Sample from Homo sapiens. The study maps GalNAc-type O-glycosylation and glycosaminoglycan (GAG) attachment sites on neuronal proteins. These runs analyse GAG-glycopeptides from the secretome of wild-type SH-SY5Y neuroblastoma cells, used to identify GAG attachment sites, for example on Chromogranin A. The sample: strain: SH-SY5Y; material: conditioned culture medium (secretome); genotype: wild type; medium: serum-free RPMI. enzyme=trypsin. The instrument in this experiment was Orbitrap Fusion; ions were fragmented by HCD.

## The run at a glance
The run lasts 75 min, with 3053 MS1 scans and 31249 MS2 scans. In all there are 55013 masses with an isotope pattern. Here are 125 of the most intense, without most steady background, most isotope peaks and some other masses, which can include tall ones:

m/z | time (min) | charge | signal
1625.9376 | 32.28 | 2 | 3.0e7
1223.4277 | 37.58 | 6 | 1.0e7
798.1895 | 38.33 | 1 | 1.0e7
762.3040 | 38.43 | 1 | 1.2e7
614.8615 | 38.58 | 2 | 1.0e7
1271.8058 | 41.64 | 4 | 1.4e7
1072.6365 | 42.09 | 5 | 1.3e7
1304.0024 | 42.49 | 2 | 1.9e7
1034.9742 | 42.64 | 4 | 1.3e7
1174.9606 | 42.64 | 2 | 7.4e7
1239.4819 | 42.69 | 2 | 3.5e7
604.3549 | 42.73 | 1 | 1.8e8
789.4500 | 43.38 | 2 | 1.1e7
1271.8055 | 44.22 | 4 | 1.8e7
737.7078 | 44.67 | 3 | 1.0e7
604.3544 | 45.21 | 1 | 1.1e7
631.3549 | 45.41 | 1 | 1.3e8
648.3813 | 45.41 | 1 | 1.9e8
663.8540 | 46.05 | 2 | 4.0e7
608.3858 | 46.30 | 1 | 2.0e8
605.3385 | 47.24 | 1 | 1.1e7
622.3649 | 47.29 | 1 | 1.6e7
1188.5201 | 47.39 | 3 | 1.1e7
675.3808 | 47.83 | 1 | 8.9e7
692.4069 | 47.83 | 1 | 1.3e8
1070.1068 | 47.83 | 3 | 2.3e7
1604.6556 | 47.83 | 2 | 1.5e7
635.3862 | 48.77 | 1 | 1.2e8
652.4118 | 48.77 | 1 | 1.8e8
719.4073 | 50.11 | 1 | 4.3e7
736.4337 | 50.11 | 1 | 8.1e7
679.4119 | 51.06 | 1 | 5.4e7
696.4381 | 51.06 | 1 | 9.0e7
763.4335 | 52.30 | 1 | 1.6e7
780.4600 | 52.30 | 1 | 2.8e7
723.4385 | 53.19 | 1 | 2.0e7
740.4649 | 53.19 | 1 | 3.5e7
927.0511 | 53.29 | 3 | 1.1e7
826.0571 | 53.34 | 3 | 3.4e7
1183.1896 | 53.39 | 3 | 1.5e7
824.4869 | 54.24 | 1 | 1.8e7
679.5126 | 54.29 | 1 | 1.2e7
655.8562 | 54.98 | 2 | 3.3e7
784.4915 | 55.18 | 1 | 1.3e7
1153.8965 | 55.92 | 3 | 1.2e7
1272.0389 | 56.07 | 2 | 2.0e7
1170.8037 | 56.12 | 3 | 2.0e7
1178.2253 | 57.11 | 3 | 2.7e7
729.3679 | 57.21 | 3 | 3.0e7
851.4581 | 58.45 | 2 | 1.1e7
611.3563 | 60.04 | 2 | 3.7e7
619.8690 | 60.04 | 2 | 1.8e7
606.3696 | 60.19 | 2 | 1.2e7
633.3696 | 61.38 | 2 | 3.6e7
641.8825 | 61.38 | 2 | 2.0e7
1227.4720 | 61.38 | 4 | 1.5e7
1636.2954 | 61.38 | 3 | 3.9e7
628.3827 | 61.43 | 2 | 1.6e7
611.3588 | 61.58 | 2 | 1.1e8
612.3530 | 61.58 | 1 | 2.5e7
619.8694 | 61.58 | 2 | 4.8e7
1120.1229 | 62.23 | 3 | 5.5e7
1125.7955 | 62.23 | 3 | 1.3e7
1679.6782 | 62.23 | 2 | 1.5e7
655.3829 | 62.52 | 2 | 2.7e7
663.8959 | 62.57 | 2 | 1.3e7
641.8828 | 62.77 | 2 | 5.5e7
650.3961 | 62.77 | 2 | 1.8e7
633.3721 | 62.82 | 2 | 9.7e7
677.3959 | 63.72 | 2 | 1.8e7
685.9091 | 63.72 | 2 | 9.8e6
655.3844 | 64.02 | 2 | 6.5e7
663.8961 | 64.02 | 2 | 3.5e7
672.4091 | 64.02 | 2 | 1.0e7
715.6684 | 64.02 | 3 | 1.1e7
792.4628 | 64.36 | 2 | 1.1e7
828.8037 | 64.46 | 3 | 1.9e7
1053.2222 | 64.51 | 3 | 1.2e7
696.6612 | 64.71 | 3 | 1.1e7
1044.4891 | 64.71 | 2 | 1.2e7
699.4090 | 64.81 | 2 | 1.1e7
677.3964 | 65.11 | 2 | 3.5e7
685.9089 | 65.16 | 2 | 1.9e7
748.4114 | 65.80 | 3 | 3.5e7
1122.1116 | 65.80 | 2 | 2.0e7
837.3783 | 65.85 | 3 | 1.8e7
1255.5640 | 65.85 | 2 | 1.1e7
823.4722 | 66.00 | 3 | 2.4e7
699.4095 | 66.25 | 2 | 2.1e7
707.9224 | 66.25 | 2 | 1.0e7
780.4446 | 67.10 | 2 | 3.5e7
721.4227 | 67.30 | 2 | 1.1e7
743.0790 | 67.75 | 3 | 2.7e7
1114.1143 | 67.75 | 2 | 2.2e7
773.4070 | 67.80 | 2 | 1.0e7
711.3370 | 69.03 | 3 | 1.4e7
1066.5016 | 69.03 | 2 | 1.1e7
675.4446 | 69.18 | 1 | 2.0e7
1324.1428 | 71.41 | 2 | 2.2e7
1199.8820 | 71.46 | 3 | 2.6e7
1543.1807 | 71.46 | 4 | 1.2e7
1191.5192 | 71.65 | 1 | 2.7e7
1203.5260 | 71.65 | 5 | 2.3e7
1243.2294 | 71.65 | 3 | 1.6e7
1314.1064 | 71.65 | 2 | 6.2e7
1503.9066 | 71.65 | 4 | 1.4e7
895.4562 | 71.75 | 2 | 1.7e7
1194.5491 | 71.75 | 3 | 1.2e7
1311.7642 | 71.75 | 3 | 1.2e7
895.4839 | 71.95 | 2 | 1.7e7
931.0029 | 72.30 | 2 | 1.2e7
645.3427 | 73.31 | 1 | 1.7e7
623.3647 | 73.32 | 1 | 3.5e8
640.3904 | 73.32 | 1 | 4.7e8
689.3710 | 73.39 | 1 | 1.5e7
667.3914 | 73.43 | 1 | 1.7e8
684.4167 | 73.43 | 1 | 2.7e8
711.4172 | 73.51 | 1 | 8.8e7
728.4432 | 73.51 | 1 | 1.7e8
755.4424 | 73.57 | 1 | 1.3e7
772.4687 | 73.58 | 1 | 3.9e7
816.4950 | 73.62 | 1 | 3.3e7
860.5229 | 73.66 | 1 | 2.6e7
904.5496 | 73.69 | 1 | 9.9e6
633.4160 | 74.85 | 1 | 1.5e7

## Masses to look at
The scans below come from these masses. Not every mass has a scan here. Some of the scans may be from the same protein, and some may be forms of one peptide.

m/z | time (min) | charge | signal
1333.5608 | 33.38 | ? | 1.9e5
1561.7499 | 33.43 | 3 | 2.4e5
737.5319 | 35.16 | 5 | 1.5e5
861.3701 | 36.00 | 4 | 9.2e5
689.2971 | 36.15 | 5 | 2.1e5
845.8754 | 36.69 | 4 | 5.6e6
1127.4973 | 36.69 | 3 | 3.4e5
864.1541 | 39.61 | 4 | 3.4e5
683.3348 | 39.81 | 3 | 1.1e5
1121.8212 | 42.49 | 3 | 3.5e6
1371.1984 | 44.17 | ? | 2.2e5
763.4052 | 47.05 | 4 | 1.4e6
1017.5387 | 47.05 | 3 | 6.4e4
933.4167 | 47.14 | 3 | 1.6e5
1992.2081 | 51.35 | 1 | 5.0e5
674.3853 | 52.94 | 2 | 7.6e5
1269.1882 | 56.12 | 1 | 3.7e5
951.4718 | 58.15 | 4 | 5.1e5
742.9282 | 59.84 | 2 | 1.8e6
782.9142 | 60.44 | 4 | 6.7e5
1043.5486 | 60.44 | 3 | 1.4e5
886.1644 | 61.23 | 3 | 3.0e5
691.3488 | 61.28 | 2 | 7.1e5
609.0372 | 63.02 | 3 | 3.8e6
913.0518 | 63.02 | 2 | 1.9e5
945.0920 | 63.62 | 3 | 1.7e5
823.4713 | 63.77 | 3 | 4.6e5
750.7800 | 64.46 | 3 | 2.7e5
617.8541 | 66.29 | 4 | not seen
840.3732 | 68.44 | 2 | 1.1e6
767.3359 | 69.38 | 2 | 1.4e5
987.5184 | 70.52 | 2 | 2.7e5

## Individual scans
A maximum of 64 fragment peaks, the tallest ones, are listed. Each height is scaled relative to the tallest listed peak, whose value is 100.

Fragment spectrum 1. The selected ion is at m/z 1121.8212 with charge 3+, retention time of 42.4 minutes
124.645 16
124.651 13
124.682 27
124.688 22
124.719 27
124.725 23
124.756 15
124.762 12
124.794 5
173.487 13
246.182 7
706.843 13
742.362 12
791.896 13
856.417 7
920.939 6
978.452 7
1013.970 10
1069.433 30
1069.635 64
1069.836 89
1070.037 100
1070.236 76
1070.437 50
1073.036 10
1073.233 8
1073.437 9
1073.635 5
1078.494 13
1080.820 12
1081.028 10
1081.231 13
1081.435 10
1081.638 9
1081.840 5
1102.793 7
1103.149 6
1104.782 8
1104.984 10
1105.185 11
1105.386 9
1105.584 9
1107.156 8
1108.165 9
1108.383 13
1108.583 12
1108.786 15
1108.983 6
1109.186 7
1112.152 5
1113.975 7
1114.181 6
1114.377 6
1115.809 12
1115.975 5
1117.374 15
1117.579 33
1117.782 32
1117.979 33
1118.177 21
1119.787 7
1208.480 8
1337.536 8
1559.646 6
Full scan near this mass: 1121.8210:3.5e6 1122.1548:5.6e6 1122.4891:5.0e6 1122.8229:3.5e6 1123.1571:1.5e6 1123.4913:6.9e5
Peptide: C(+39.99)GSGPVHISGQHLVAVEEDAESEDEEEEDVK [less likely]
From: Nucleophosmin (NPM1, P06748), if the peptide is right
Annotated peaks:
b21^2 1078.494
b14^2 706.843
b16^2 791.896
b15^2 742.362
b20^2 1013.970
y10 1208.480
y11 1337.536
y2 246.182
b17^2 856.417
b19^2 978.452
b29^2 1559.646
b18^2 920.939

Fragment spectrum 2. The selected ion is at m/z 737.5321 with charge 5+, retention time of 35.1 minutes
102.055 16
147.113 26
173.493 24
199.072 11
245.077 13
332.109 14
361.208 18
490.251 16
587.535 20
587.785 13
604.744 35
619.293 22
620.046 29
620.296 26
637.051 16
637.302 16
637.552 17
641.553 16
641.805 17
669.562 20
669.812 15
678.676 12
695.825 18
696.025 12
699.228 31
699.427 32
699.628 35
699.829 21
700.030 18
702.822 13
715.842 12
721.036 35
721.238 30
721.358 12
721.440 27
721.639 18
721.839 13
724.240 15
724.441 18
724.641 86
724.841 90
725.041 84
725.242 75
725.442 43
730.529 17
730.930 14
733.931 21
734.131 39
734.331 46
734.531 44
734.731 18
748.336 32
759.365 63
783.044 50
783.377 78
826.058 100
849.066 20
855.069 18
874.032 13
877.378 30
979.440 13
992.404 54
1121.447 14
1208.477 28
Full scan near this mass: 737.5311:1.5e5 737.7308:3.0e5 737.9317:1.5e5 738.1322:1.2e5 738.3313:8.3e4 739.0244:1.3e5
Peptide: LKC(+119.00)GSGPVHISGQHLVAVEEDAESEDEEEEDVK [less likely]
From: Nucleophosmin (NPM1, P06748), if the peptide is right
Annotated peaks:
b23^3 826.058
b22^3 M+1 783.377
b21^3 759.365
y8 992.404
b22^3 783.044
p-17^5 M+1 734.331
p-17^5 M+2 734.531
p-17^5 734.131
y10^2 604.744
y6 748.336
y7 877.378
y10 1208.477
y1 147.113
y5 619.293
p-18^5 733.931
p-17^5 M+3 734.731
b24^3 855.069
y3 361.208
y4 490.251
immonium E 102.055
y9 1121.447
internal-SED 332.109
b27^3 979.440

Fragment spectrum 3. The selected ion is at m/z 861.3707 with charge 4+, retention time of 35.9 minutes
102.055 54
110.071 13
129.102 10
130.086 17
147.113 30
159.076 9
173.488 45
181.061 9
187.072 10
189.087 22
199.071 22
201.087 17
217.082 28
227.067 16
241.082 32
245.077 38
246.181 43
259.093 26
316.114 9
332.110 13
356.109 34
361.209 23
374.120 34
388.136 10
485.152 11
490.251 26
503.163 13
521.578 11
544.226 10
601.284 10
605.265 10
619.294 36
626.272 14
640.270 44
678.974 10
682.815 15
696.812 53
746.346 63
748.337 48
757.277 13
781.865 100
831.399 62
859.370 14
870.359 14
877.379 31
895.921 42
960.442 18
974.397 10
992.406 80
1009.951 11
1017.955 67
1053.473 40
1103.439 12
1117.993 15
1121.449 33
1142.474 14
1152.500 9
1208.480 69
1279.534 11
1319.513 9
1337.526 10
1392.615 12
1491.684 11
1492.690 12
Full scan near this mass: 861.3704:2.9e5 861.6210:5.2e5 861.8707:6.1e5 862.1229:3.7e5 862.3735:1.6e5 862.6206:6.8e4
Peptide: C(+119.00)GSGPVHISGQHLVAVEEDAESEDEEEEDVK [more likely than not]
From: Nucleophosmin (NPM1, P06748), if the peptide is right
Annotated peaks:
b15^2 781.865
y8 992.406
y10 1208.480
b19^2 1017.955
b14^2 746.346
b16^2 831.399
immonium E 102.055
b13^2 696.812
y6 748.337
b12^2 640.270
y2 246.181
b17^2 895.921
b20^2 1053.473
internal-ED 245.077
y5 619.294
internal-EED-18 356.109
internal-EED 374.120
y9 1121.449
internal-EE-18 241.082
y7 877.379
y1 147.113
internal-ES 217.082
y4 490.251
internal-EE 259.093
y3 361.209
internal-ES-28 189.087
internal-ES-18 199.071
b18^2 960.442
internal-AE 201.087
y1-17 130.086
internal-ED-18 227.067
b21^2 1117.993
y7-18 859.370
b8 870.359
b11 1142.474
internal-SED 332.110
immonium H 110.071
b7 757.277
internal-EDEE 503.163
b14 M+1 1492.690
b13 1392.615
y9-18 1103.439
b15^3 521.578
b12 1279.534
b14 1491.684
y1-18 129.102
b19^3 678.974
internal-EEE 388.136
y8-18 974.397
y5-18 601.284
y11 1337.526
internal-DA 187.072
internal-EDA 316.114
b22-18^2 1152.500
internal-DA-28 159.076
y11-18 1319.513

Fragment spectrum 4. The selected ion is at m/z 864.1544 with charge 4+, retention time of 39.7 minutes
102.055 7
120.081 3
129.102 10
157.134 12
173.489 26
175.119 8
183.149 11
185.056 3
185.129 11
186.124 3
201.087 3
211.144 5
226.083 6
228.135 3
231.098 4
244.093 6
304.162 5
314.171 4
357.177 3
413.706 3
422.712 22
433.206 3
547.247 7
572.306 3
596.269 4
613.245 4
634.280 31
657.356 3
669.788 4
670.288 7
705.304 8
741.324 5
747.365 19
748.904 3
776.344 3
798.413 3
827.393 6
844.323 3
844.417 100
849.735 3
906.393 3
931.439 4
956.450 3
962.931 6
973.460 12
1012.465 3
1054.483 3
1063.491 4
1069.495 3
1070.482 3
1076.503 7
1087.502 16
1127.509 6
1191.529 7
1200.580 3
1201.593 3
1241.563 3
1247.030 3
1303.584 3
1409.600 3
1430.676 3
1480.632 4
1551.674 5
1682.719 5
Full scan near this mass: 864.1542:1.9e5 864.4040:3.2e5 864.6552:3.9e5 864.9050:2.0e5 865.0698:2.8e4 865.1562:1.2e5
Peptide: LAEQAERYDDM(+15.99)AAAMKNVTELNEPLSNEER [almost certain]
From: 14-3-3 protein gamma (YWHAG, P61981)
Annotated peaks:
y7 844.417
y5 634.280
y7^2 422.712
y6 747.365
y9 1087.502
y8 973.460
a2 157.134
internal-PL-28 183.149
b2 185.129
y1 175.119
b12^2 705.304
b9 1076.503
y4 547.247
b10 1191.529
immonium E 102.055
internal-NE-18 226.083
y7-17 827.393
b17^2 962.931
b20^2 1127.509
internal-NE 244.093
y2 304.162
b14 1551.674
internal-PL 211.144
b15 1682.719
b10^2 596.269
b13 1480.632
b11^2 669.788
b3 314.171
internal-TE 231.098
y10 M+1 1201.593
internal-AE 201.087
b18^2 1012.465
y3 433.206
internal-ELN 357.177
y12 1430.676
y10 1200.580
y9-17 1070.482
b7 798.413
y7-18^2 413.706
b14^2 776.344
b19-17^2 1054.483
y9-18 1069.495
internal-LN 228.135
b12 1409.600

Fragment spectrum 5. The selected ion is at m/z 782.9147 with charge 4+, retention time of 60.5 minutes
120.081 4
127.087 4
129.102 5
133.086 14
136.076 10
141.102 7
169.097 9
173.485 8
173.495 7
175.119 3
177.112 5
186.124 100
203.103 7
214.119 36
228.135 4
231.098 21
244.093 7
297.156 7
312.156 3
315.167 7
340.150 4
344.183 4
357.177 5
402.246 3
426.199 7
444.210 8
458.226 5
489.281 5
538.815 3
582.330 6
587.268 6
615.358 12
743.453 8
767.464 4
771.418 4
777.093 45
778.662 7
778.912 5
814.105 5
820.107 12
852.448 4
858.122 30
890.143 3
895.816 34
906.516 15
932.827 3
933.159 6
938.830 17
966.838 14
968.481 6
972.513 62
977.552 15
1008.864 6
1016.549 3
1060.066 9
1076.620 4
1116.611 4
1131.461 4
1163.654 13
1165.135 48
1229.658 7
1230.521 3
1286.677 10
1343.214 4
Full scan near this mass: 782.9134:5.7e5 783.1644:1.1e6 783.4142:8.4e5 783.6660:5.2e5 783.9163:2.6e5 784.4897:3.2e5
Peptide: NVTELNEPLSNEERNLLSVAYKNVVGAR [almost certain]
From: 14-3-3 protein gamma (YWHAG, P61981)
Annotated peaks:
a2 186.124
y26^3 972.513
y21^2 1165.135
y21^3 777.093
b2 214.119
y24^3 895.816
y23^3 858.122
internal-TE 231.098
y25^3 938.830
y9 977.552
y8 906.516
y11 1163.654
y22^3 820.107
y6 615.358
y23^2 1286.677
immonium Y 136.076
y19^2 1060.066
y7 743.453
b4 444.210
b4-18 426.199
p-17^4 778.662
internal-TE-28 203.103
b3 315.167
internal-NE 244.093
y22^2 1229.658
b3-18 297.156
y11^2 582.330
internal-TELN 458.226
internal-ELN 357.177
y9^2 489.281
p-17^4 M+1 778.912
internal-LN 228.135
y20^2 1116.611
internal-TEL 344.183
y10 1076.620
y24^2 1343.214
y18^2 1016.549
y10^2 538.815
y1 175.119
y4 402.246

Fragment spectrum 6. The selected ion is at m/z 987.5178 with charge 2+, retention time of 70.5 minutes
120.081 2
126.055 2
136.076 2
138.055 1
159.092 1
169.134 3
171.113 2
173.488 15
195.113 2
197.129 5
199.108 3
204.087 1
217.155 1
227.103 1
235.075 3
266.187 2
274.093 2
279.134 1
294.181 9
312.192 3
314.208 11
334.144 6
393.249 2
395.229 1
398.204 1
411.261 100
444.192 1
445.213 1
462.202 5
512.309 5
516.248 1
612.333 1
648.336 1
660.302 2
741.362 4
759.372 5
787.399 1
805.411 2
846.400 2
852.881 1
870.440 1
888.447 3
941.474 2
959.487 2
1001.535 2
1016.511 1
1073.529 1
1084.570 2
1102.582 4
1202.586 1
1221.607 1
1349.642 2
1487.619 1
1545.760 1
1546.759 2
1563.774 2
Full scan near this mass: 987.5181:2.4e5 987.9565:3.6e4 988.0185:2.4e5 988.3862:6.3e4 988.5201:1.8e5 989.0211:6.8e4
Peptide: M(+15.99)SVQPTVSLGGFEITPPVV [almost certain]
From: Nucleophosmin (NPM1, P06748)
Annotated peaks:
y4 411.261
y3 314.208
internal-PPV 294.181
b3 334.144
b4 462.202
b7 759.372
y5 512.309
internal-PV 197.129
b7-18 741.362
b2 235.075
internal-PV-28 169.134
internal-PT 199.108
internal-ITP 312.192
b15 1563.774
b13 1349.642
immonium F 120.081
b9 959.487
internal-PP 195.113
b15-17 1546.759
internal-LG 171.113
y4-18 393.249
b6 660.302
b8 846.400
b9-18 941.474
b10 1016.511
internal-TPPV 395.229
b12-18 1202.586
b4-64 398.204
b4-18 444.192
y2 217.155
b15-18 1545.760
b11 1073.529

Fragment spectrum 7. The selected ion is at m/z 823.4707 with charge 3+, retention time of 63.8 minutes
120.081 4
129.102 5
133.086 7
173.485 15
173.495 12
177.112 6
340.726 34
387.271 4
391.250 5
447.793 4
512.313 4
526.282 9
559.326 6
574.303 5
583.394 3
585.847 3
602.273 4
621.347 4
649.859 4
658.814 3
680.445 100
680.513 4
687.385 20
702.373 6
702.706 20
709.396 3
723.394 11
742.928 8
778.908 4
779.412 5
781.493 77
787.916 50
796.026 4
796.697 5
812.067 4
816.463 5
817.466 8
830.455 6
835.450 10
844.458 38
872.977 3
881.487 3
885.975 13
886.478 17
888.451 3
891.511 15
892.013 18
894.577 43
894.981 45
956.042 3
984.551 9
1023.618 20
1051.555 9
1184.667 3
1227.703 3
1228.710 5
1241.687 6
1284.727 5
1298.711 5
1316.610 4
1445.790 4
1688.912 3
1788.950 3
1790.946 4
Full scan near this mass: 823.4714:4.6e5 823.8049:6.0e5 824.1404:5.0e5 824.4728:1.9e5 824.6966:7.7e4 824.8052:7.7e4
Peptide: LKMSVQPTVSLGGFEITPPVVLR [almost certain]
From: Nucleophosmin (NPM1, P06748)
Annotated peaks:
y6 680.445
y7 781.493
b15^2 787.916
b17^2 894.981
y8 894.577
b16^2 844.458
y6^2 340.726
y9 1023.618
b6 687.385
y17^2 M+1 892.013
b17-18^2 M+1 886.478
y17^2 891.511
b17-18^2 885.975
b14^2 723.394
b16-18^2 835.450
b9 984.551
y14^2 742.928
p-18^3 817.466
b5 559.326
b12 1241.687
b13 1298.711
y7^2 391.250
y12 1284.727
b15-18^2 M+1 779.412
y11 M+1 1228.710
b13^2 649.859
y9^2 512.313
y8^2 447.793
immonium F 120.081
b14 1445.790
y3 387.271
b15-18^2 778.908
b12^2 621.347
y10^2 585.847
y11 1227.703
y5 583.394
b11 1184.667
b17 1788.950

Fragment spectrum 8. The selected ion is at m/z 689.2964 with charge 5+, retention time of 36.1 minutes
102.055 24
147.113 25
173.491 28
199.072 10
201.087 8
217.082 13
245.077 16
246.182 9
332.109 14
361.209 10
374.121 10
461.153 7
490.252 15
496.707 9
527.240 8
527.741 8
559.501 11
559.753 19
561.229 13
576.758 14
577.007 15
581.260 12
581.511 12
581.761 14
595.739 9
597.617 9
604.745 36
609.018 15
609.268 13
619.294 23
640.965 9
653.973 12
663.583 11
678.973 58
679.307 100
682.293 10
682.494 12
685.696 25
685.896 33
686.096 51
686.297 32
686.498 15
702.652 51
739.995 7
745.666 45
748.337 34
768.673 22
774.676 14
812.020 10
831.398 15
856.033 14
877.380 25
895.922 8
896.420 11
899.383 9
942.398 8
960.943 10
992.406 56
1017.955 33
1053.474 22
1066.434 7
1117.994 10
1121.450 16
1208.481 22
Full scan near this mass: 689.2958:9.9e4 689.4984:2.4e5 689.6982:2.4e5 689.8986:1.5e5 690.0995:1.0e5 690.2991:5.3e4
Peptide: C(+119.00)GSGPVHISGQHLVAVEEDAESEDEEEEDVK [less likely]
From: Nucleophosmin (NPM1, P06748), if the peptide is right
Annotated peaks:
b19^3 M+1 679.307
b19^3 678.973
y8 992.406
b20^3 702.652
p-17^5 M+1 686.096
b21^3 745.666
y10^2 604.745
y6 748.337
b19^2 1017.955
p-17^5 685.896
p-17^5 M+2 686.297
y1 147.113
y7 877.380
p-18^5 685.696
immonium E 102.055
y5 619.294
y10 1208.481
b20^2 1053.474
y9 1121.450
internal-ED 245.077
b16^2 831.398
p-17^5 M+3 686.498
y4 490.252
b24^3 856.033
b22^3 774.676
internal-SED 332.109
y9^2 561.229
internal-ES 217.082
b17^2 M+1 896.420
y3 361.209
internal-EED 374.121
b21^2 1117.994
internal-ES-18 199.072
y8^2 496.707
y2 246.182
b17^3 597.617
y10-18^2 595.739
internal-AE 201.087
b17^2 895.922
internal-ESED 461.153
b29^3 1066.434

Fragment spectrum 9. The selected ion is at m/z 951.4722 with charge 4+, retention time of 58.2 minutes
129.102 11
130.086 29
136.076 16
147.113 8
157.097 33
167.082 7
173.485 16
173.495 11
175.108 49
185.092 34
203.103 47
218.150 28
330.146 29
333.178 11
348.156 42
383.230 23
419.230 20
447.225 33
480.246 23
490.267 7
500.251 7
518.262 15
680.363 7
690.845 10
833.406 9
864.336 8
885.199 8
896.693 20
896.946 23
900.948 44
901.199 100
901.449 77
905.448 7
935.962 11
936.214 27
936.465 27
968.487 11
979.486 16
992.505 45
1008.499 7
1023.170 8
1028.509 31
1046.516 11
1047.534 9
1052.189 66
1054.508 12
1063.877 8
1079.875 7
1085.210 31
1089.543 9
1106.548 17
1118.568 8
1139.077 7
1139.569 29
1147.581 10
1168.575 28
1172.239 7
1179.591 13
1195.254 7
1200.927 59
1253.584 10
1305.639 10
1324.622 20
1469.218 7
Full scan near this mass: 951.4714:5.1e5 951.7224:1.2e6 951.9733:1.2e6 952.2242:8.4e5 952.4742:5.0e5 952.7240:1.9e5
Peptide: TTPSYVAFTDTERLIGDAAKNQVAM(+15.99)NPTNTVFDAK [almost certain]
From: Heat shock cognate 71 kDa protein (HSPA8, P11142)
Annotated peaks:
y33^4 M+1 901.199
y33^4 M+2 901.449
y29^3 1052.189
y33^3 1200.927
a2 175.108
b2 203.103
y9 992.505
y33^4 900.948
internal-PSY 348.156
b2-18 185.092
internal-PSYV 447.225
y28^3 1028.509
y30^3 1085.210
y1-17 130.086
y31^3 1139.569
internal-PSY-18 330.146
y32^3 1168.575
y2 218.150
y4 480.246
y12 1324.622
internal-VAFT 419.230
y10 1106.548
immonium Y 136.076
y27^3 979.486
internal-PSYVA 518.262
y20^2 1054.508
y1-18 129.102
y3 333.178
y11 1253.584
y15^2 833.406
y1 147.113
y6 680.363

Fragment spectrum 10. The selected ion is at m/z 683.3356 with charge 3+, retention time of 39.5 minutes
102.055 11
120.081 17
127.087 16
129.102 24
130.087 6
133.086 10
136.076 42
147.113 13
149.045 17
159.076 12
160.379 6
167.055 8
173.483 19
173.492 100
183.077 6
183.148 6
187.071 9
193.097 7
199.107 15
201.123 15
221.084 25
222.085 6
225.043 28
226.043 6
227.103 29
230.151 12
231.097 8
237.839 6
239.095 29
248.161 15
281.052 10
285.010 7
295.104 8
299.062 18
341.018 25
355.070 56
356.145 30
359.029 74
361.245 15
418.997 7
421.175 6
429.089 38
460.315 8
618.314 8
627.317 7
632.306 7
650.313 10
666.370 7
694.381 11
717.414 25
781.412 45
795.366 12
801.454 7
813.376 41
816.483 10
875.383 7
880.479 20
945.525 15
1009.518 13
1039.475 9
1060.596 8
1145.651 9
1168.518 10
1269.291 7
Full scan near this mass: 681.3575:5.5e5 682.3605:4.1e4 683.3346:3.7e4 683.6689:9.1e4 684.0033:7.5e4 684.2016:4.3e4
Peptide: GETKSFYPEEVSSM(+15.99)VLTK [almost certain]
From: Heat shock cognate 71 kDa protein (HSPA8, P11142)
Annotated peaks:
y7 781.412
immonium Y 136.076
b7 813.376
internal-PEE 356.145
y7-64 717.414
y1-18 129.102
y8 880.479
immonium F 120.081
y9-64 945.525
y2 248.161
y3 361.245
y1 147.113
y9 1009.518
b7-18 795.366
a2 159.076
y2-18 230.151
immonium E 102.055
y6 694.381
b6 650.313
b10 1168.518
y8-64 816.483
b9 1039.475
b2 187.071
y11^2 618.314
y4 460.315
b6-18 632.306
internal-VSSM(+15.99) 421.175
y1-17 130.087

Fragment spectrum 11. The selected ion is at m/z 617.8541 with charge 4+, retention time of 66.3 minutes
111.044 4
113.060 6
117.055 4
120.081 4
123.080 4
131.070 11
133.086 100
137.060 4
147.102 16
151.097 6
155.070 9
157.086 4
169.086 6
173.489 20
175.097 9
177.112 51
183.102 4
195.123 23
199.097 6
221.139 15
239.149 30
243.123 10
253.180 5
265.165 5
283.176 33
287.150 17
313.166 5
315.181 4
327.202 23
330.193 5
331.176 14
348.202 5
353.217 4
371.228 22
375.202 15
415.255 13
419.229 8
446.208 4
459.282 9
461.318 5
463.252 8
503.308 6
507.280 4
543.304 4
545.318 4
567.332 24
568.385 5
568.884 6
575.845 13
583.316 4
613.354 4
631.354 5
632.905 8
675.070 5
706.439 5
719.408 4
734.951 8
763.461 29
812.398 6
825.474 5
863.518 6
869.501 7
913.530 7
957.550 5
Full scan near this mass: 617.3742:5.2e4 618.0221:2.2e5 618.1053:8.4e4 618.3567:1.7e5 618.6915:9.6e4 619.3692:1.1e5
Peptide: MSVQPTVSLGGFEITPPVVLRLK [highly likely]
From: Nucleophosmin (NPM1, P06748)
Annotated peaks:
y14^2 763.461
y11^2 632.905
y13^2 734.951
b8-18 812.398
y10^2 M+1 568.884
y16^2 863.518
y10^2 568.385
y12^2 706.439
y8^2 461.318
y19^3 675.070
p-18^4 613.354
immonium F 120.081
b4 446.208

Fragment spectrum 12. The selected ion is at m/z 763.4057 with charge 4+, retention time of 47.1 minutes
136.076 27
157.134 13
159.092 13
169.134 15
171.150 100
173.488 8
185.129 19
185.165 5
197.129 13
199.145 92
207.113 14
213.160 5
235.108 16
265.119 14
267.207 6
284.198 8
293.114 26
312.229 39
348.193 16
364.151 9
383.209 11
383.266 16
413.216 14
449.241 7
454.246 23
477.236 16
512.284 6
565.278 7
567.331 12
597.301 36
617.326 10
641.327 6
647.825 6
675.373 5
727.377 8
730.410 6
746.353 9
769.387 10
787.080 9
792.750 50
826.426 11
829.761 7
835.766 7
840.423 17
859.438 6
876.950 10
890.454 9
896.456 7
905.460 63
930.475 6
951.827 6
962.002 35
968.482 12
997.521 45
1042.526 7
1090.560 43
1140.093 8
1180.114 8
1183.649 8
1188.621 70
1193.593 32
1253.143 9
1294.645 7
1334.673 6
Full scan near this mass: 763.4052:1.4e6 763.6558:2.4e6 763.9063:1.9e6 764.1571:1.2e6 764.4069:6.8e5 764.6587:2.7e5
Peptide: VVLAYEPVWAIGTGKTATPQQAQEVHEK [almost certain]
From: Triosephosphate isomerase (TPI1, P60174)
Annotated peaks:
a2 171.150
b2 199.145
y22^2 1188.621
y17^2 905.460
y22^3 792.750
y19^2 997.521
y20^2 1090.560
b3 312.229
y10^2 597.301
y18^2 962.002
y10 1193.593
immonium Y 136.076
internal-YE 293.114
internal-PVWA 454.246
internal-LA 185.129
y7 840.423
internal-LAY 348.193
b4 383.266
internal-AY 235.108
internal-LAYE 477.236
internal-PV-28 169.134
internal-YE-28 265.119
y3^2 207.113
y3 413.216
internal-LA-28 157.134
internal-PV 197.129
immonium W 159.092
internal-PVWAI 567.331
y8 968.482
internal-PVW 383.209
y15^2 826.426
y16^2 876.950
y6 769.387
internal-AYE 364.151
y23^2 1253.143
y22-17^2 1180.114
internal-VLA 284.198
y21^2 1140.093
y20^3 727.377
y17-18^2 896.456
y23^3 835.766
y11 1294.645
y4 512.284
y24^2 1334.673
y5 641.327
y11^2 647.825
internal-VL-28 185.165
internal-VL 213.160
b6 675.373

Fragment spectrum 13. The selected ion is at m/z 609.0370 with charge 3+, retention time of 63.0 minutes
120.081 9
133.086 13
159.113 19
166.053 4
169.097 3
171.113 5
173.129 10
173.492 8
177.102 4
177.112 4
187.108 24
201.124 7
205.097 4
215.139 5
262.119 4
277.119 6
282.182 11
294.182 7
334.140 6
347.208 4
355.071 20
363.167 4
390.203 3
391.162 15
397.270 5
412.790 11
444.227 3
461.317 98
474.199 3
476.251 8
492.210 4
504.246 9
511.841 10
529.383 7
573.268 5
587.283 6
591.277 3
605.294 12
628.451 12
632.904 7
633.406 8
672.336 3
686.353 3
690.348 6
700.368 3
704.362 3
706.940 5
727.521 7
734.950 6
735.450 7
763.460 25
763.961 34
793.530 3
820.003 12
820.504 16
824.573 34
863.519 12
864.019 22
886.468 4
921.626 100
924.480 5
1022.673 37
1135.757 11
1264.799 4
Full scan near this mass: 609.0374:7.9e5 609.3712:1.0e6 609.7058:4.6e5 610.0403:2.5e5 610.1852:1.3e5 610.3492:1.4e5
Compared with scan 11, the neutral mass is about 643.30 Da lighter. Shared peaks include that scan's y8^2, y11^2, y13^2, y14^2 and y16^2.
Peptide: VSLGGFEITPPVVLRLK [almost certain]
From: Nucleophosmin (NPM1, P06748)
Annotated peaks:
y8 921.626
y8^2 461.317
y9 1022.673
y7 824.573
y14^2 M+1 763.961
y14^2 763.460
b2 187.108
y16^2 M+1 864.019
a2 159.113
y15^2 M+1 820.504
internal-GGFE 391.162
y15^2 820.003
y16^2 863.519
y5 628.451
b3-18 282.182
y7^2 412.790
y10 1135.757
internal-SL-28 173.129
y9^2 511.841
immonium F 120.081
y11^2 M+1 633.406
y13^2 M+1 735.450
y11^2 632.904
internal-SL 201.124
y6 727.521
y4 529.383
internal-PPV 294.182
internal-FE 277.119
internal-GFE 334.140
y13^2 734.950
b7 690.348
internal-LG 171.113
internal-IT 215.139
internal-GGF 262.119
y11 1264.799
internal-GF 205.097
internal-GF-28 177.102
b9-18 886.468
internal-FEI 390.203
b7-18 672.336
b2-18 169.097

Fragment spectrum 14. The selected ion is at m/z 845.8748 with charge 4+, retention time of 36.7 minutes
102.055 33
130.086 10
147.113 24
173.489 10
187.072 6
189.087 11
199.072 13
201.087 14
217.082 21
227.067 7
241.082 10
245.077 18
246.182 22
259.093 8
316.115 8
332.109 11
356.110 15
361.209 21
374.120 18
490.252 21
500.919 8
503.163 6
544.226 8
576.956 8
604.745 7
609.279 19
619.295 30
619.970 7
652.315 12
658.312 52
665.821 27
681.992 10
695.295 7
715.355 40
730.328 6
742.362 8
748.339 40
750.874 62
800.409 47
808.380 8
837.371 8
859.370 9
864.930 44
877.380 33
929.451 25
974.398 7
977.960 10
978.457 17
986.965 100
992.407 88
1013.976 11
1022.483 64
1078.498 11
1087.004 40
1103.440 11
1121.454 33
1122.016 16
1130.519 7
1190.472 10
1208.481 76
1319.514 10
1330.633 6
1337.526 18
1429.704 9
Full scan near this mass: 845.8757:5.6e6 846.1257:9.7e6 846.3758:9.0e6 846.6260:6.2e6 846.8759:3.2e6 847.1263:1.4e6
Peptide: C(+57.02)GSGPVHISGQHLVAVEEDAESEDEEEEDVK [almost certain]
From: Nucleophosmin (NPM1, P06748)
Annotated peaks:
b19^2 986.965
y8 992.407
y10 1208.481
b20^2 1022.483
b15^2 750.874
b19^3 658.312
b16^2 800.409
b17^2 864.930
b21^2 1087.004
y6 748.339
b14^2 715.355
immonium E 102.055
y7 877.380
y9 1121.454
y5 619.295
b13^2 665.821
b18^2 929.451
y1 147.113
y2 246.182
internal-ES 217.082
y4 490.252
y3 361.209
b12^2 609.279
internal-ED 245.077
y11 1337.526
internal-EED 374.120
b19-17^2 978.457
b22-17^2 1122.016
internal-EED-18 356.110
internal-AE 201.087
internal-ES-18 199.072
b20-17^2 1013.976
internal-ES-28 189.087
internal-SED 332.109
b21-17^2 1078.498
y9-18 1103.440
y10-18 1190.472
b19-18^2 977.960
internal-EE-18 241.082
y11-18 1319.514
y1-17 130.086
b20^3 681.992
b14 1429.704
y7-18 859.370
b15^3 500.919
b17^3 576.956
b15-17^2 742.362
internal-EE 259.093
b8 808.380
internal-EDA 316.115
b7 695.295
internal-ED-18 227.067
b18^3 619.970
y8-18 974.398
y10^2 604.745
b22^2 1130.519
b13 1330.633
internal-EDEE 503.163
y6-18 730.328
internal-DA 187.072

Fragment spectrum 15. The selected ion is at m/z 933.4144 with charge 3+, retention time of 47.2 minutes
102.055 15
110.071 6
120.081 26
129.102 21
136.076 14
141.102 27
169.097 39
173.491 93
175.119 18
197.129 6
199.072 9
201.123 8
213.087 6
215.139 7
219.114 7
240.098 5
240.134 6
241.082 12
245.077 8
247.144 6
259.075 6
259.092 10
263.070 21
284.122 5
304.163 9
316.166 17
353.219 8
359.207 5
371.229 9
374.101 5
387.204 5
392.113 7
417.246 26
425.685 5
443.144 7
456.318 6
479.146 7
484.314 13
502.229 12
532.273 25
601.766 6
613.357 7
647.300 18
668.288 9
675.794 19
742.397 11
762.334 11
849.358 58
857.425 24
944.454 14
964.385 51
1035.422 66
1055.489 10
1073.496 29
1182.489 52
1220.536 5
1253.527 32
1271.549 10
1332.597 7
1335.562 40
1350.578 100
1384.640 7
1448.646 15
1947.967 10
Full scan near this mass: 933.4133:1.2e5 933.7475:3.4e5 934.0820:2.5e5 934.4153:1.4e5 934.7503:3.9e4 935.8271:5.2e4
Peptide: KLELEEDSEM(+15.99)DLPAFADSDDDLER [almost certain]
From: Ribosome biogenesis protein BMS1 homolog (BMS1, Q14692)
Annotated peaks:
y12 1350.578
y9 1035.422
y7 849.358
y10 1182.489
y8 964.385
b11 1335.562
internal-PA 169.097
y11 1253.527
b9 1073.496
internal-PA-28 141.102
immonium F 120.081
y3 417.246
y4 532.273
b7 857.425
internal-M(+15.99)D 263.070
y12^2 675.794
y5 647.300
y1 175.119
internal-PAF 316.166
b12 1448.646
immonium E 102.055
b8 944.454
b4 484.314
internal-EE-18 241.082
internal-PAFAD 502.229
y6 762.334
b6 742.397
internal-EE 259.092
b9-18 1055.489
b3 371.229
y2 304.163
b11^2 668.288
internal-ED 245.077
b3-18 353.219
internal-AF 219.114
internal-DSEM(+15.99) 479.146
b12-64 1384.640
internal-EM(+15.99)D 392.113
b5 613.357
a4 456.318
b10-18^2 601.766
internal-PAFA 387.204
b10 1220.536
internal-EM(+15.99)D-18 374.101

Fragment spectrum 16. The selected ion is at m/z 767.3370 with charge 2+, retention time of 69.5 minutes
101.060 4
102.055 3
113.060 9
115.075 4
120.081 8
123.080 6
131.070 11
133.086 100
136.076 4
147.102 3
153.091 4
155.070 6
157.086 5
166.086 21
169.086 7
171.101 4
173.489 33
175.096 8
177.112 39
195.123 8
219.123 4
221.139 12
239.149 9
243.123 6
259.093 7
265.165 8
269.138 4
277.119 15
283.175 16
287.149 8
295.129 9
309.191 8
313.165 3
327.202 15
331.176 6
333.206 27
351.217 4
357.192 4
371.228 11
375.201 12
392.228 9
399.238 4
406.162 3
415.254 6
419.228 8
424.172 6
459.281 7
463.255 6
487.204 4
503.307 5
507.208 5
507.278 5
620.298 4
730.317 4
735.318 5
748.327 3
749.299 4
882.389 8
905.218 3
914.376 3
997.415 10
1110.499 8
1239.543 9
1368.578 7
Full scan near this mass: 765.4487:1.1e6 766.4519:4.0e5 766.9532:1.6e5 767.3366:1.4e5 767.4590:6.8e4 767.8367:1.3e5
Peptide: LYDDIDFDIEEF [almost certain]
From: Cytosolic non-specific dipeptidase (CNDP2, Q96KP4)
Annotated peaks:
y1 166.086
y2-18 277.119
b8 997.415
y2 295.129
b10 1239.543
immonium F 120.081
b7 882.389
b9 1110.499
b11 1368.578
y3 424.172
b4 507.208
b6 735.318
immonium Y 136.076
internal-DIEE 487.204
b5 620.298
y3-18 406.162
immonium E 102.055
y7 914.376

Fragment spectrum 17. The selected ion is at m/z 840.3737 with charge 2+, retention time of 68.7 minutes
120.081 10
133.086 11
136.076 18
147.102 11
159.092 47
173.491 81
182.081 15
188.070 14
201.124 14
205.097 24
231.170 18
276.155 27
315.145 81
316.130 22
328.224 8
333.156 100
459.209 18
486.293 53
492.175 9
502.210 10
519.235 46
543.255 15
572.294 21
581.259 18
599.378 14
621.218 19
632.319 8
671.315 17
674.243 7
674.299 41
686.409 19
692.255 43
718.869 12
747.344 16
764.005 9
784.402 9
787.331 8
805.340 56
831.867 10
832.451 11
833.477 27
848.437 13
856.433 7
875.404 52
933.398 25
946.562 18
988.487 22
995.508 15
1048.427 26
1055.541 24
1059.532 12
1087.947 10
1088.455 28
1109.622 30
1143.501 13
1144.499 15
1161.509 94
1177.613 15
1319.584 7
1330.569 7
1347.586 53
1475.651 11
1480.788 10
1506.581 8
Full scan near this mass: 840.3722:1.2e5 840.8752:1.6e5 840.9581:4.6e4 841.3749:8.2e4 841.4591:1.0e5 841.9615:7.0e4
Peptide: M(+15.99)TDQEAIQDLWQW [almost certain]
From: Nucleophosmin (NPM1, P06748)
Annotated peaks:
y2 333.156
b10 1161.509
y2-18 315.145
b7 805.340
b11 1347.586
y6 875.404
immonium W 159.092
y3 519.235
b6 692.255
b9 1048.427
b8 933.398
y1 205.097
y7 988.487
y2-17 316.130
b5 621.218
y5 747.344
internal-QDLW 543.255
b10-18 M+1 1144.499
b10-18 1143.501
y8 1059.532
b12 1475.651
y3-17 502.210
p-17^2 831.867
b4 492.175
b7-18 787.331
y4 632.319
b11-17 1330.569
b6-18 674.243

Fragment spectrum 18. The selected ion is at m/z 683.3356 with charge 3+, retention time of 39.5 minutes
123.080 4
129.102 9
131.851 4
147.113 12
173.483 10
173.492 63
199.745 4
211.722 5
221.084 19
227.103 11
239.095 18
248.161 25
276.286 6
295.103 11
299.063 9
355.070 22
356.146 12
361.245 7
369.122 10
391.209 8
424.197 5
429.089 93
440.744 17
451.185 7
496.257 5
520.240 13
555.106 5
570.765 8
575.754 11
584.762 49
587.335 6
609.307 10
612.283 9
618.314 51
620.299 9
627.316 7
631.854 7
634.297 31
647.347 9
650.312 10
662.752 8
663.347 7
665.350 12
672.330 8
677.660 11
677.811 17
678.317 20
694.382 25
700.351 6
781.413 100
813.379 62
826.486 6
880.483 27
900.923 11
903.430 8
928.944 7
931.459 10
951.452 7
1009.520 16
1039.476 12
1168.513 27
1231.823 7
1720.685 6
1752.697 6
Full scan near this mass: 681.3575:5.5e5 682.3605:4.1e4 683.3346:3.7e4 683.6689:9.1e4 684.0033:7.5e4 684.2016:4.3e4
Same precursor as scan 10 and at about the same time. The peaks in common include scan 10's y1, y2, y3, y6, y7, y8, y9 and y11^2.
Peptide: GETKSFYPEEVSSM(+15.99)VLTK [almost certain]
From: Heat shock cognate 71 kDa protein (HSPA8, P11142)
Annotated peaks:
y7 781.413
b7 813.379
y11^2 618.314
b10^2 584.762
b11^2 634.297
b10 1168.513
y8 880.483
y6 694.382
y2 248.161
b12^2 M+1 678.317
y8^2 440.744
b12^2 677.811
y9 1009.520
b9^2 520.240
internal-PEE 356.146
y1 147.113
b9 1039.476
b16^2 900.923
p-17^3 677.660
b10-18^2 575.754
internal-PE 227.103
y11-18^2 609.307
y16^2 931.459
b6 650.312
y1-18 129.102
y7^2 391.209
b17^2 951.452
y3 361.245
y9-18^2 496.257

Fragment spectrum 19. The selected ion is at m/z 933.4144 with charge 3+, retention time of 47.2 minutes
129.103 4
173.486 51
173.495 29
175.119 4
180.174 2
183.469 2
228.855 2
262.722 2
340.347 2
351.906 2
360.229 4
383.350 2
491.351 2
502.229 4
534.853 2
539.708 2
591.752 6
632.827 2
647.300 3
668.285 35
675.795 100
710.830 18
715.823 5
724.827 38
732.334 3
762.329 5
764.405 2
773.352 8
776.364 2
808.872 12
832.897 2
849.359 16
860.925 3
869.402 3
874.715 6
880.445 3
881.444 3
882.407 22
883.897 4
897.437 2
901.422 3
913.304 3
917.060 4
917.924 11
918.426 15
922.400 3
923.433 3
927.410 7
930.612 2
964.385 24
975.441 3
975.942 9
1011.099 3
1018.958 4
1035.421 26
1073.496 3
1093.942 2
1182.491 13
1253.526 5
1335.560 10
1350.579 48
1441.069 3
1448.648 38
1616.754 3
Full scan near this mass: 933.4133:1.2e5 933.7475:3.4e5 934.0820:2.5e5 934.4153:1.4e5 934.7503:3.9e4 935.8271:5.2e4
The same precursor as scan 15 and at about the same time. Recurring here: scan 15's y6, y7, y8, y9, y10, y11, y12 and y12^2.
Peptide: KLELEEDSEM(+15.99)DLPAFADSDDDLER [highly likely]
From: Ribosome biogenesis protein BMS1 homolog (BMS1, Q14692)
Annotated peaks:
y12^2 675.795
y12 1350.579
b12^2 724.827
b12 1448.648
b11^2 668.285
y9 1035.421
y8 964.385
b15^2 882.407
y7 849.359
b16^2 M+1 918.426
y10 1182.491
b14^2 808.872
b16^2 917.924
b11 1335.560
b13^2 773.352
p-18^3 927.410
y10^2 591.752
y6 762.329
y11 1253.526
b12-18^2 715.823
b18^2 1018.958
y1 175.119
internal-PAFAD 502.229
y5 647.300
b17^2 975.441
b9 1073.496
y13^2 732.334

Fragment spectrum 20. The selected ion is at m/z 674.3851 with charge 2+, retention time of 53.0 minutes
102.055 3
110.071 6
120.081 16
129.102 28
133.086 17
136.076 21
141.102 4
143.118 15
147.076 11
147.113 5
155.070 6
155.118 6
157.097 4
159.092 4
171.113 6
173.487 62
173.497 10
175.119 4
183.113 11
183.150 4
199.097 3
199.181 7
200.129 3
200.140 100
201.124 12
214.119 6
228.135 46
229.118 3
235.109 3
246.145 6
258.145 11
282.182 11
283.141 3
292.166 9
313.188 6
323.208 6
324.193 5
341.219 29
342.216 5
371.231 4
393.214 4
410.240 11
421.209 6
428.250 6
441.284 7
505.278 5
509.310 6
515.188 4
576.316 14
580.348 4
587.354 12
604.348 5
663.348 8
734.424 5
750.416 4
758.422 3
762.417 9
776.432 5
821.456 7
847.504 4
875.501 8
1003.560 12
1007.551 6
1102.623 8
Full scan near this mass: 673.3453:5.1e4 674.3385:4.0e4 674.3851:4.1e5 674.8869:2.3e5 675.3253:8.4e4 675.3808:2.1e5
Peptide: NLLSVAYKNVVGA [almost certain]
From: 14-3-3 protein gamma (YWHAG, P61981) (or a close relative)
Annotated peaks:
a2 200.140
b2 228.135
b3 341.219
internal-VG-28 129.102
immonium Y 136.076
internal-VA-28 143.118
b9 1003.560
y6 587.354
internal-LS 201.124
internal-LS-18 183.113
internal-SVA 258.145
b4-18 410.240
y2 147.076
internal-YK 292.166
b10 1102.623
internal-KNVV 441.284
y8 821.456
internal-NVV 313.188
y3 246.145
b4 428.250
b3-18 323.208
internal-NV 214.119
b5-18 509.310
y10 1007.551
internal-SVAY 421.209
internal-VA 171.113
b3-17 324.193
internal-YKNV 505.278
internal-KNV 342.216
internal-LSVA 371.231
internal-VG 157.097
y7 750.416
b6-18 580.348
internal-AY 235.109

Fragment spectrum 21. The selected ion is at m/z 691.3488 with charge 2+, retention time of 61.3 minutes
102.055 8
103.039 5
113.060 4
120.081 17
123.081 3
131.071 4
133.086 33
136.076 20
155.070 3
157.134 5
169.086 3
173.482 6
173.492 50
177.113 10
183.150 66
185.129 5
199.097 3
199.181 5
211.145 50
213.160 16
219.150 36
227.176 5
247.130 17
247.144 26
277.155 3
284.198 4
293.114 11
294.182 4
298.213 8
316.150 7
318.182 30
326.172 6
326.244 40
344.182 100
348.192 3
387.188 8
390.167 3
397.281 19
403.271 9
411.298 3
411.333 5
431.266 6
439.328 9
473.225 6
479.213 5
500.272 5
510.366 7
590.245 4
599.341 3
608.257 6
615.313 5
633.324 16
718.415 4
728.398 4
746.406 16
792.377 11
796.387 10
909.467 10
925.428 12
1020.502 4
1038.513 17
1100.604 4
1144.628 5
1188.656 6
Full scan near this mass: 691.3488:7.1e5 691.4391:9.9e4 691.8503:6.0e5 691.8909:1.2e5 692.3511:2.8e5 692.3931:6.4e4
Peptide: FVAISDLYEPID [almost certain]
From: Rab GDP dissociation inhibitor alpha (GDI1, P31150)
Annotated peaks:
y3 344.182
internal-PI-28 183.150
internal-PI 211.145
a2 219.150
b3 318.182
b2 247.144
immonium Y 136.076
y2 247.130
immonium F 120.081
b9 1038.513
b7 746.406
b6 633.324
internal-YE 293.114
b8 909.467
a4 403.271
immonium E 102.055
internal-AISD 387.188
internal-ISD 316.150
b4 431.266
y4 473.225
y3-18 326.172
internal-AI 185.129
internal-AI-28 157.134
b6-18 615.313
internal-SDLY 479.213
internal-VAI 284.198
b9-18 1020.502
a7 718.415
b7-18 728.398
internal-YEP 390.167
internal-LY 277.155

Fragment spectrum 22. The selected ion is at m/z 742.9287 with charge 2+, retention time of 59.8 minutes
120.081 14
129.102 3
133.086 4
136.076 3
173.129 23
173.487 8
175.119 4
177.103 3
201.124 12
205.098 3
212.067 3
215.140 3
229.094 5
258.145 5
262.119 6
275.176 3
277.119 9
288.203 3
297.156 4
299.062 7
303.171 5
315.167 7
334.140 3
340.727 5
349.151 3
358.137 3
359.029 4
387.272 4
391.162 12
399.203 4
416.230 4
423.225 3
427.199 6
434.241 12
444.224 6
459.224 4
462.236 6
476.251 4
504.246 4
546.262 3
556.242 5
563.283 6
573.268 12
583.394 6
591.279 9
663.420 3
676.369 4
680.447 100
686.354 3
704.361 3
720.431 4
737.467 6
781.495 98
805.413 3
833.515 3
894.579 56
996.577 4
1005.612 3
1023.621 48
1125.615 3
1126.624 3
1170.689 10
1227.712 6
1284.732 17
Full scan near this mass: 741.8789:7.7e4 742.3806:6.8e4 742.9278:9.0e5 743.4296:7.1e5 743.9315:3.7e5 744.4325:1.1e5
Compared with scan 7, this peptide measures about 983.55 Da lighter. Recurring here: scan 7's y3, y5, y6, y7, y8, y9, y11 and y12. Shifted by that mass: scan 7's b11 to 201.124 (b2 here), b12 to 258.145 (b3 here), b13 to 315.167 (b4 here), b14 to 462.236 (b5 here), b17 to 805.413 (b8 here).
Peptide: SLGGFEITPPVVLR [almost certain]
From: Nucleophosmin (NPM1, P06748)
Annotated peaks:
y6 680.447
y7 781.495
y8 894.579
y9 1023.621
a2 173.129
y12 1284.732
immonium F 120.081
internal-GGFE 391.162
a5 434.241
b2 201.124
b6-18 573.268
y10 1170.689
b6 591.279
internal-FE 277.119
b4 315.167
b5-18 444.224
internal-GGF 262.119
y11 1227.712
b5 462.236
y5 583.394
a6 563.283
b3 258.145
y1 175.119
y3 387.272
a7 676.369
b4-18 297.156
y9-18 1005.612
internal-IT 215.140
b7-18 686.354
internal-GFE 334.140
y2 288.203
internal-GF 205.098
b8 805.413
b7 704.361
y6-17 663.420
internal-GF-28 177.103

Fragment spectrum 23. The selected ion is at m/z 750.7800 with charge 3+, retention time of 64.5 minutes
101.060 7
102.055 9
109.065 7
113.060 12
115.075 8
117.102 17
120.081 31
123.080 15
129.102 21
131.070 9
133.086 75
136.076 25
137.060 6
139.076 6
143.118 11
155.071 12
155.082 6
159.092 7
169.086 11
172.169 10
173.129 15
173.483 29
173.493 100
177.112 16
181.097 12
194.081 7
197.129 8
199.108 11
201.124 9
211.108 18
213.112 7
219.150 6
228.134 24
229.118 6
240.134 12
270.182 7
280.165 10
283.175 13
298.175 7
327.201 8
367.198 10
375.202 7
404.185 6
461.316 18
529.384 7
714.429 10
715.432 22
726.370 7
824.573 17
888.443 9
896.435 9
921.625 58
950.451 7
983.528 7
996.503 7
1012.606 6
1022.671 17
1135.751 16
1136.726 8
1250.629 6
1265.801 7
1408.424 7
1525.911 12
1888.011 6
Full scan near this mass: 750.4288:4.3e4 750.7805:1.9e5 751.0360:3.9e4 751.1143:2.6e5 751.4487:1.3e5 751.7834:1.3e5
Against scan 13, this peptide measures about 425.23 Da heavier. Shared peaks include that scan's y4, y7, y8, y8^2, y9 and y10.
Peptide: VQPTVSLGGFEITPPVVLRLK [highly likely]
From: Nucleophosmin (NPM1, P06748)
Annotated peaks:
y8 921.625
immonium F 120.081
b2 228.134
y1-18 129.102
b2-17 211.108
y8^2 461.316
y9 1022.671
y7 824.573
y10 1135.751
y14 1525.911
internal-PTV-18 280.165
immonium E 102.055
internal-PTV 298.175
internal-LGGF 375.202
y4 529.384

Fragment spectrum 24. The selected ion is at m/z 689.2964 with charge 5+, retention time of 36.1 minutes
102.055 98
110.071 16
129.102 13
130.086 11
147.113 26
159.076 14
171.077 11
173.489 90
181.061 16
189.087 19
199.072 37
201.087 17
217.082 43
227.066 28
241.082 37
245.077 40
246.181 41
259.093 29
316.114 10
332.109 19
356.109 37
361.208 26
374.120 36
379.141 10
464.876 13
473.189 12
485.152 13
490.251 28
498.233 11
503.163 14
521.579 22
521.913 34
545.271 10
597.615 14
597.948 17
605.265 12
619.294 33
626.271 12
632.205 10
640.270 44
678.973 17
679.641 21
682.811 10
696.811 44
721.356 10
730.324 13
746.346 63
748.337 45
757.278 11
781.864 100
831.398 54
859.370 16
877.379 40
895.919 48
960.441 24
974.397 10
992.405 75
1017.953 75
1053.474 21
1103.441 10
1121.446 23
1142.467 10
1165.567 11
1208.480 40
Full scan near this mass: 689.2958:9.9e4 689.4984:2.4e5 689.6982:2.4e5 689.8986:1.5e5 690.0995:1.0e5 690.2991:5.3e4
Compared with scan 14, the neutral mass is about 61.98 Da heavier. Shared peaks include scan 14's y3, y4, y5, y6, y7, y8, y9 and y10. Shifted by that mass, divided by the ion's charge: that scan's b7 to 757.278, b12^2 to 640.270, b13^2 to 696.811, b14^2 to 746.346, b15^2 to 781.864.
Peptide: C(+119.00)GSGPVHISGQHLVAVEEDAESEDEEEEDVK [more likely than not]
From: Nucleophosmin (NPM1, P06748), if the peptide is right
Annotated peaks:
b15^2 781.864
immonium E 102.055
b19^2 1017.953
y8 992.405
b14^2 746.346
b16^2 831.398
b17^2 895.919
y6 748.337
b12^2 640.270
b13^2 696.811
internal-ES 217.082
y2 246.181
internal-ED 245.077
y7 877.379
y10 1208.480
internal-ES-18 199.072
internal-EED-18 356.109
internal-EE-18 241.082
internal-EED 374.120
b15^3 M+1 521.913
y5 619.294
internal-EE 259.093
y4 490.251
internal-ED-18 227.066
y1 147.113
y3 361.208
b18^2 960.441
y9 1121.446
b15^3 521.579
b20^2 1053.474
internal-SED 332.109
internal-ES-28 189.087
b17^3 M+1 597.948
b19^3 678.973
internal-AE 201.087
y7-18 859.370
immonium H 110.071
internal-EDEE 503.163
b17^3 597.615
y1-18 129.102
b13^3 464.876
y6-18 730.324
internal-VEED 473.189
y1-17 130.086
b7 757.278
b7^2 379.141
internal-EDA 316.114
y9-18 1103.441
y8-18 974.397
b11 1142.467

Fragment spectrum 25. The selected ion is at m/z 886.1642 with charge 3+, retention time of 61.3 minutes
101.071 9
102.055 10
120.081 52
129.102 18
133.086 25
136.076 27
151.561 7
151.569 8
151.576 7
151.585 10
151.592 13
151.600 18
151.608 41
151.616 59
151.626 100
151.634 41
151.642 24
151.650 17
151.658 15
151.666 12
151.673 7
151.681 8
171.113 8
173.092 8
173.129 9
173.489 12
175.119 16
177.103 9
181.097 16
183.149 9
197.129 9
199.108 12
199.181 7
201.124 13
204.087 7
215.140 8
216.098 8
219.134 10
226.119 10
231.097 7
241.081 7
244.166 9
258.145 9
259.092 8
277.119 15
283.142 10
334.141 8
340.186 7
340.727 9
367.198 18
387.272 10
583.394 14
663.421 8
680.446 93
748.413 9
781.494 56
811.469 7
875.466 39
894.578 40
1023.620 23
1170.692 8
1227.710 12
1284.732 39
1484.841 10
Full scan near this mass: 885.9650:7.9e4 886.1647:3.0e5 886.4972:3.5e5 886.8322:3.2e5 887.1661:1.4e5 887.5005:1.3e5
Compared with scan 7, this peptide measures about 188.08 Da heavier. The peaks in common include that scan's y5, y6, y6^2, y7, y8, y9, y11 and y12. Shifted by that mass: scan 7's b6 to 875.466 (b8 here).
Peptide: ATLKM(+15.99)SVQPTVSLGGFEITPPVVLR [almost certain]
From: Nucleophosmin (NPM1, P06748)
Annotated peaks:
y6 680.446
y7 781.494
immonium F 120.081
y8 894.578
b8 875.466
y12 1284.732
y9 1023.620
y1 175.119
y5 583.394
y11 1227.710
immonium E 102.055
y14 1484.841
y3 387.272
internal-SLG 258.145
immonium Q 101.071
y6^2 340.727
y6-17 663.421
y10 1170.692
b2 173.092
internal-M(+15.99)SV 334.141
b8-64 811.469

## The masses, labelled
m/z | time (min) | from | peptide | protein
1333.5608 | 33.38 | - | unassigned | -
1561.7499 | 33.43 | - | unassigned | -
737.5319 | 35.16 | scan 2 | LKC(+119.00)GSGPVHISGQHLVAVEEDAESEDEEEEDVK (only a guess) | NPM1, if the peptide is right
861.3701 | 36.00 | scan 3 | C(+119.00)GSGPVHISGQHLVAVEEDAESEDEEEEDVK (uncertain) | NPM1, if the peptide is right
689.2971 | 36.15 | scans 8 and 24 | C(+119.00)GSGPVHISGQHLVAVEEDAESEDEEEEDVK (uncertain) | NPM1, if the peptide is right
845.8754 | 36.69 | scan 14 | C(+57.02)GSGPVHISGQHLVAVEEDAESEDEEEEDVK | NPM1
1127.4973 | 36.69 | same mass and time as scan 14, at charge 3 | C(+57.02)GSGPVHISGQHLVAVEEDAESEDEEEEDVK | NPM1
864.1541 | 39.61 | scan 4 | LAEQAERYDDM(+15.99)AAAMKNVTELNEPLSNEER | YWHAG
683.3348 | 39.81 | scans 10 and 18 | GETKSFYPEEVSSM(+15.99)VLTK | HSPA8
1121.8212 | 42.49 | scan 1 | C(+39.99)GSGPVHISGQHLVAVEEDAESEDEEEEDVK (only a guess) | NPM1, if the peptide is right
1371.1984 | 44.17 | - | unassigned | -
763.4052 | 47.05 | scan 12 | VVLAYEPVWAIGTGKTATPQQAQEVHEK | TPI1
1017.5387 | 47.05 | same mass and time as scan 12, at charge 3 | VVLAYEPVWAIGTGKTATPQQAQEVHEK | TPI1
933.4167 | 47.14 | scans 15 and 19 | KLELEEDSEM(+15.99)DLPAFADSDDDLER | BMS1
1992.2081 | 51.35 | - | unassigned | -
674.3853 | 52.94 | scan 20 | NLLSVAYKNVVGA | YWHAG (or a close relative)
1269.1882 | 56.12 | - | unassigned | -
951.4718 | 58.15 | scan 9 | TTPSYVAFTDTERLIGDAAKNQVAM(+15.99)NPTNTVFDAK | HSPA8
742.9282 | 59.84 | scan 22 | SLGGFEITPPVVLR | NPM1
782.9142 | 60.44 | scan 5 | NVTELNEPLSNEERNLLSVAYKNVVGAR | YWHAG
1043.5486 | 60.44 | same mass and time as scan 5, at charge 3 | NVTELNEPLSNEERNLLSVAYKNVVGAR | YWHAG
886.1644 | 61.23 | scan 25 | ATLKM(+15.99)SVQPTVSLGGFEITPPVVLR | NPM1
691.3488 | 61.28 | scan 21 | FVAISDLYEPID | GDI1
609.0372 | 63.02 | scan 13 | VSLGGFEITPPVVLRLK | NPM1
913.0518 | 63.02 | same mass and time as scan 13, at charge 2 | VSLGGFEITPPVVLRLK | NPM1
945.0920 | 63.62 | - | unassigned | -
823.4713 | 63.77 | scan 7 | LKMSVQPTVSLGGFEITPPVVLR | NPM1
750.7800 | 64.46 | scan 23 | VQPTVSLGGFEITPPVVLRLK | NPM1
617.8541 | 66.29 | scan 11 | MSVQPTVSLGGFEITPPVVLRLK | NPM1
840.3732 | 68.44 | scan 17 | M(+15.99)TDQEAIQDLWQW | NPM1
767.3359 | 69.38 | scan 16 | LYDDIDFDIEEF | CNDP2
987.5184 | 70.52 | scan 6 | M(+15.99)SVQPTVSLGGFEITPPVV | NPM1

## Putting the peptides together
- Scans 4, 5 and 20: 3 peptides of 14-3-3 protein gamma (YWHAG, P61981). These scans cover residues 13-56 of its 247 residues. 1 of the peptides could also come from a close relative.
- Scans 6, 7, 11, 13, 14, 17, 22, 23 and 25: 9 peptides of Nucleophosmin (NPM1, P06748). These scans cover residues 77-134 and 278-290 of its 294 residues. Scans 1, 2, 3, 8 and 24 may belong here too.
- Scans 9, 10 and 18: 2 peptides of Heat shock cognate 71 kDa protein (HSPA8, P11142). These scans cover residues 37-71 and 109-126 of its 646 residues.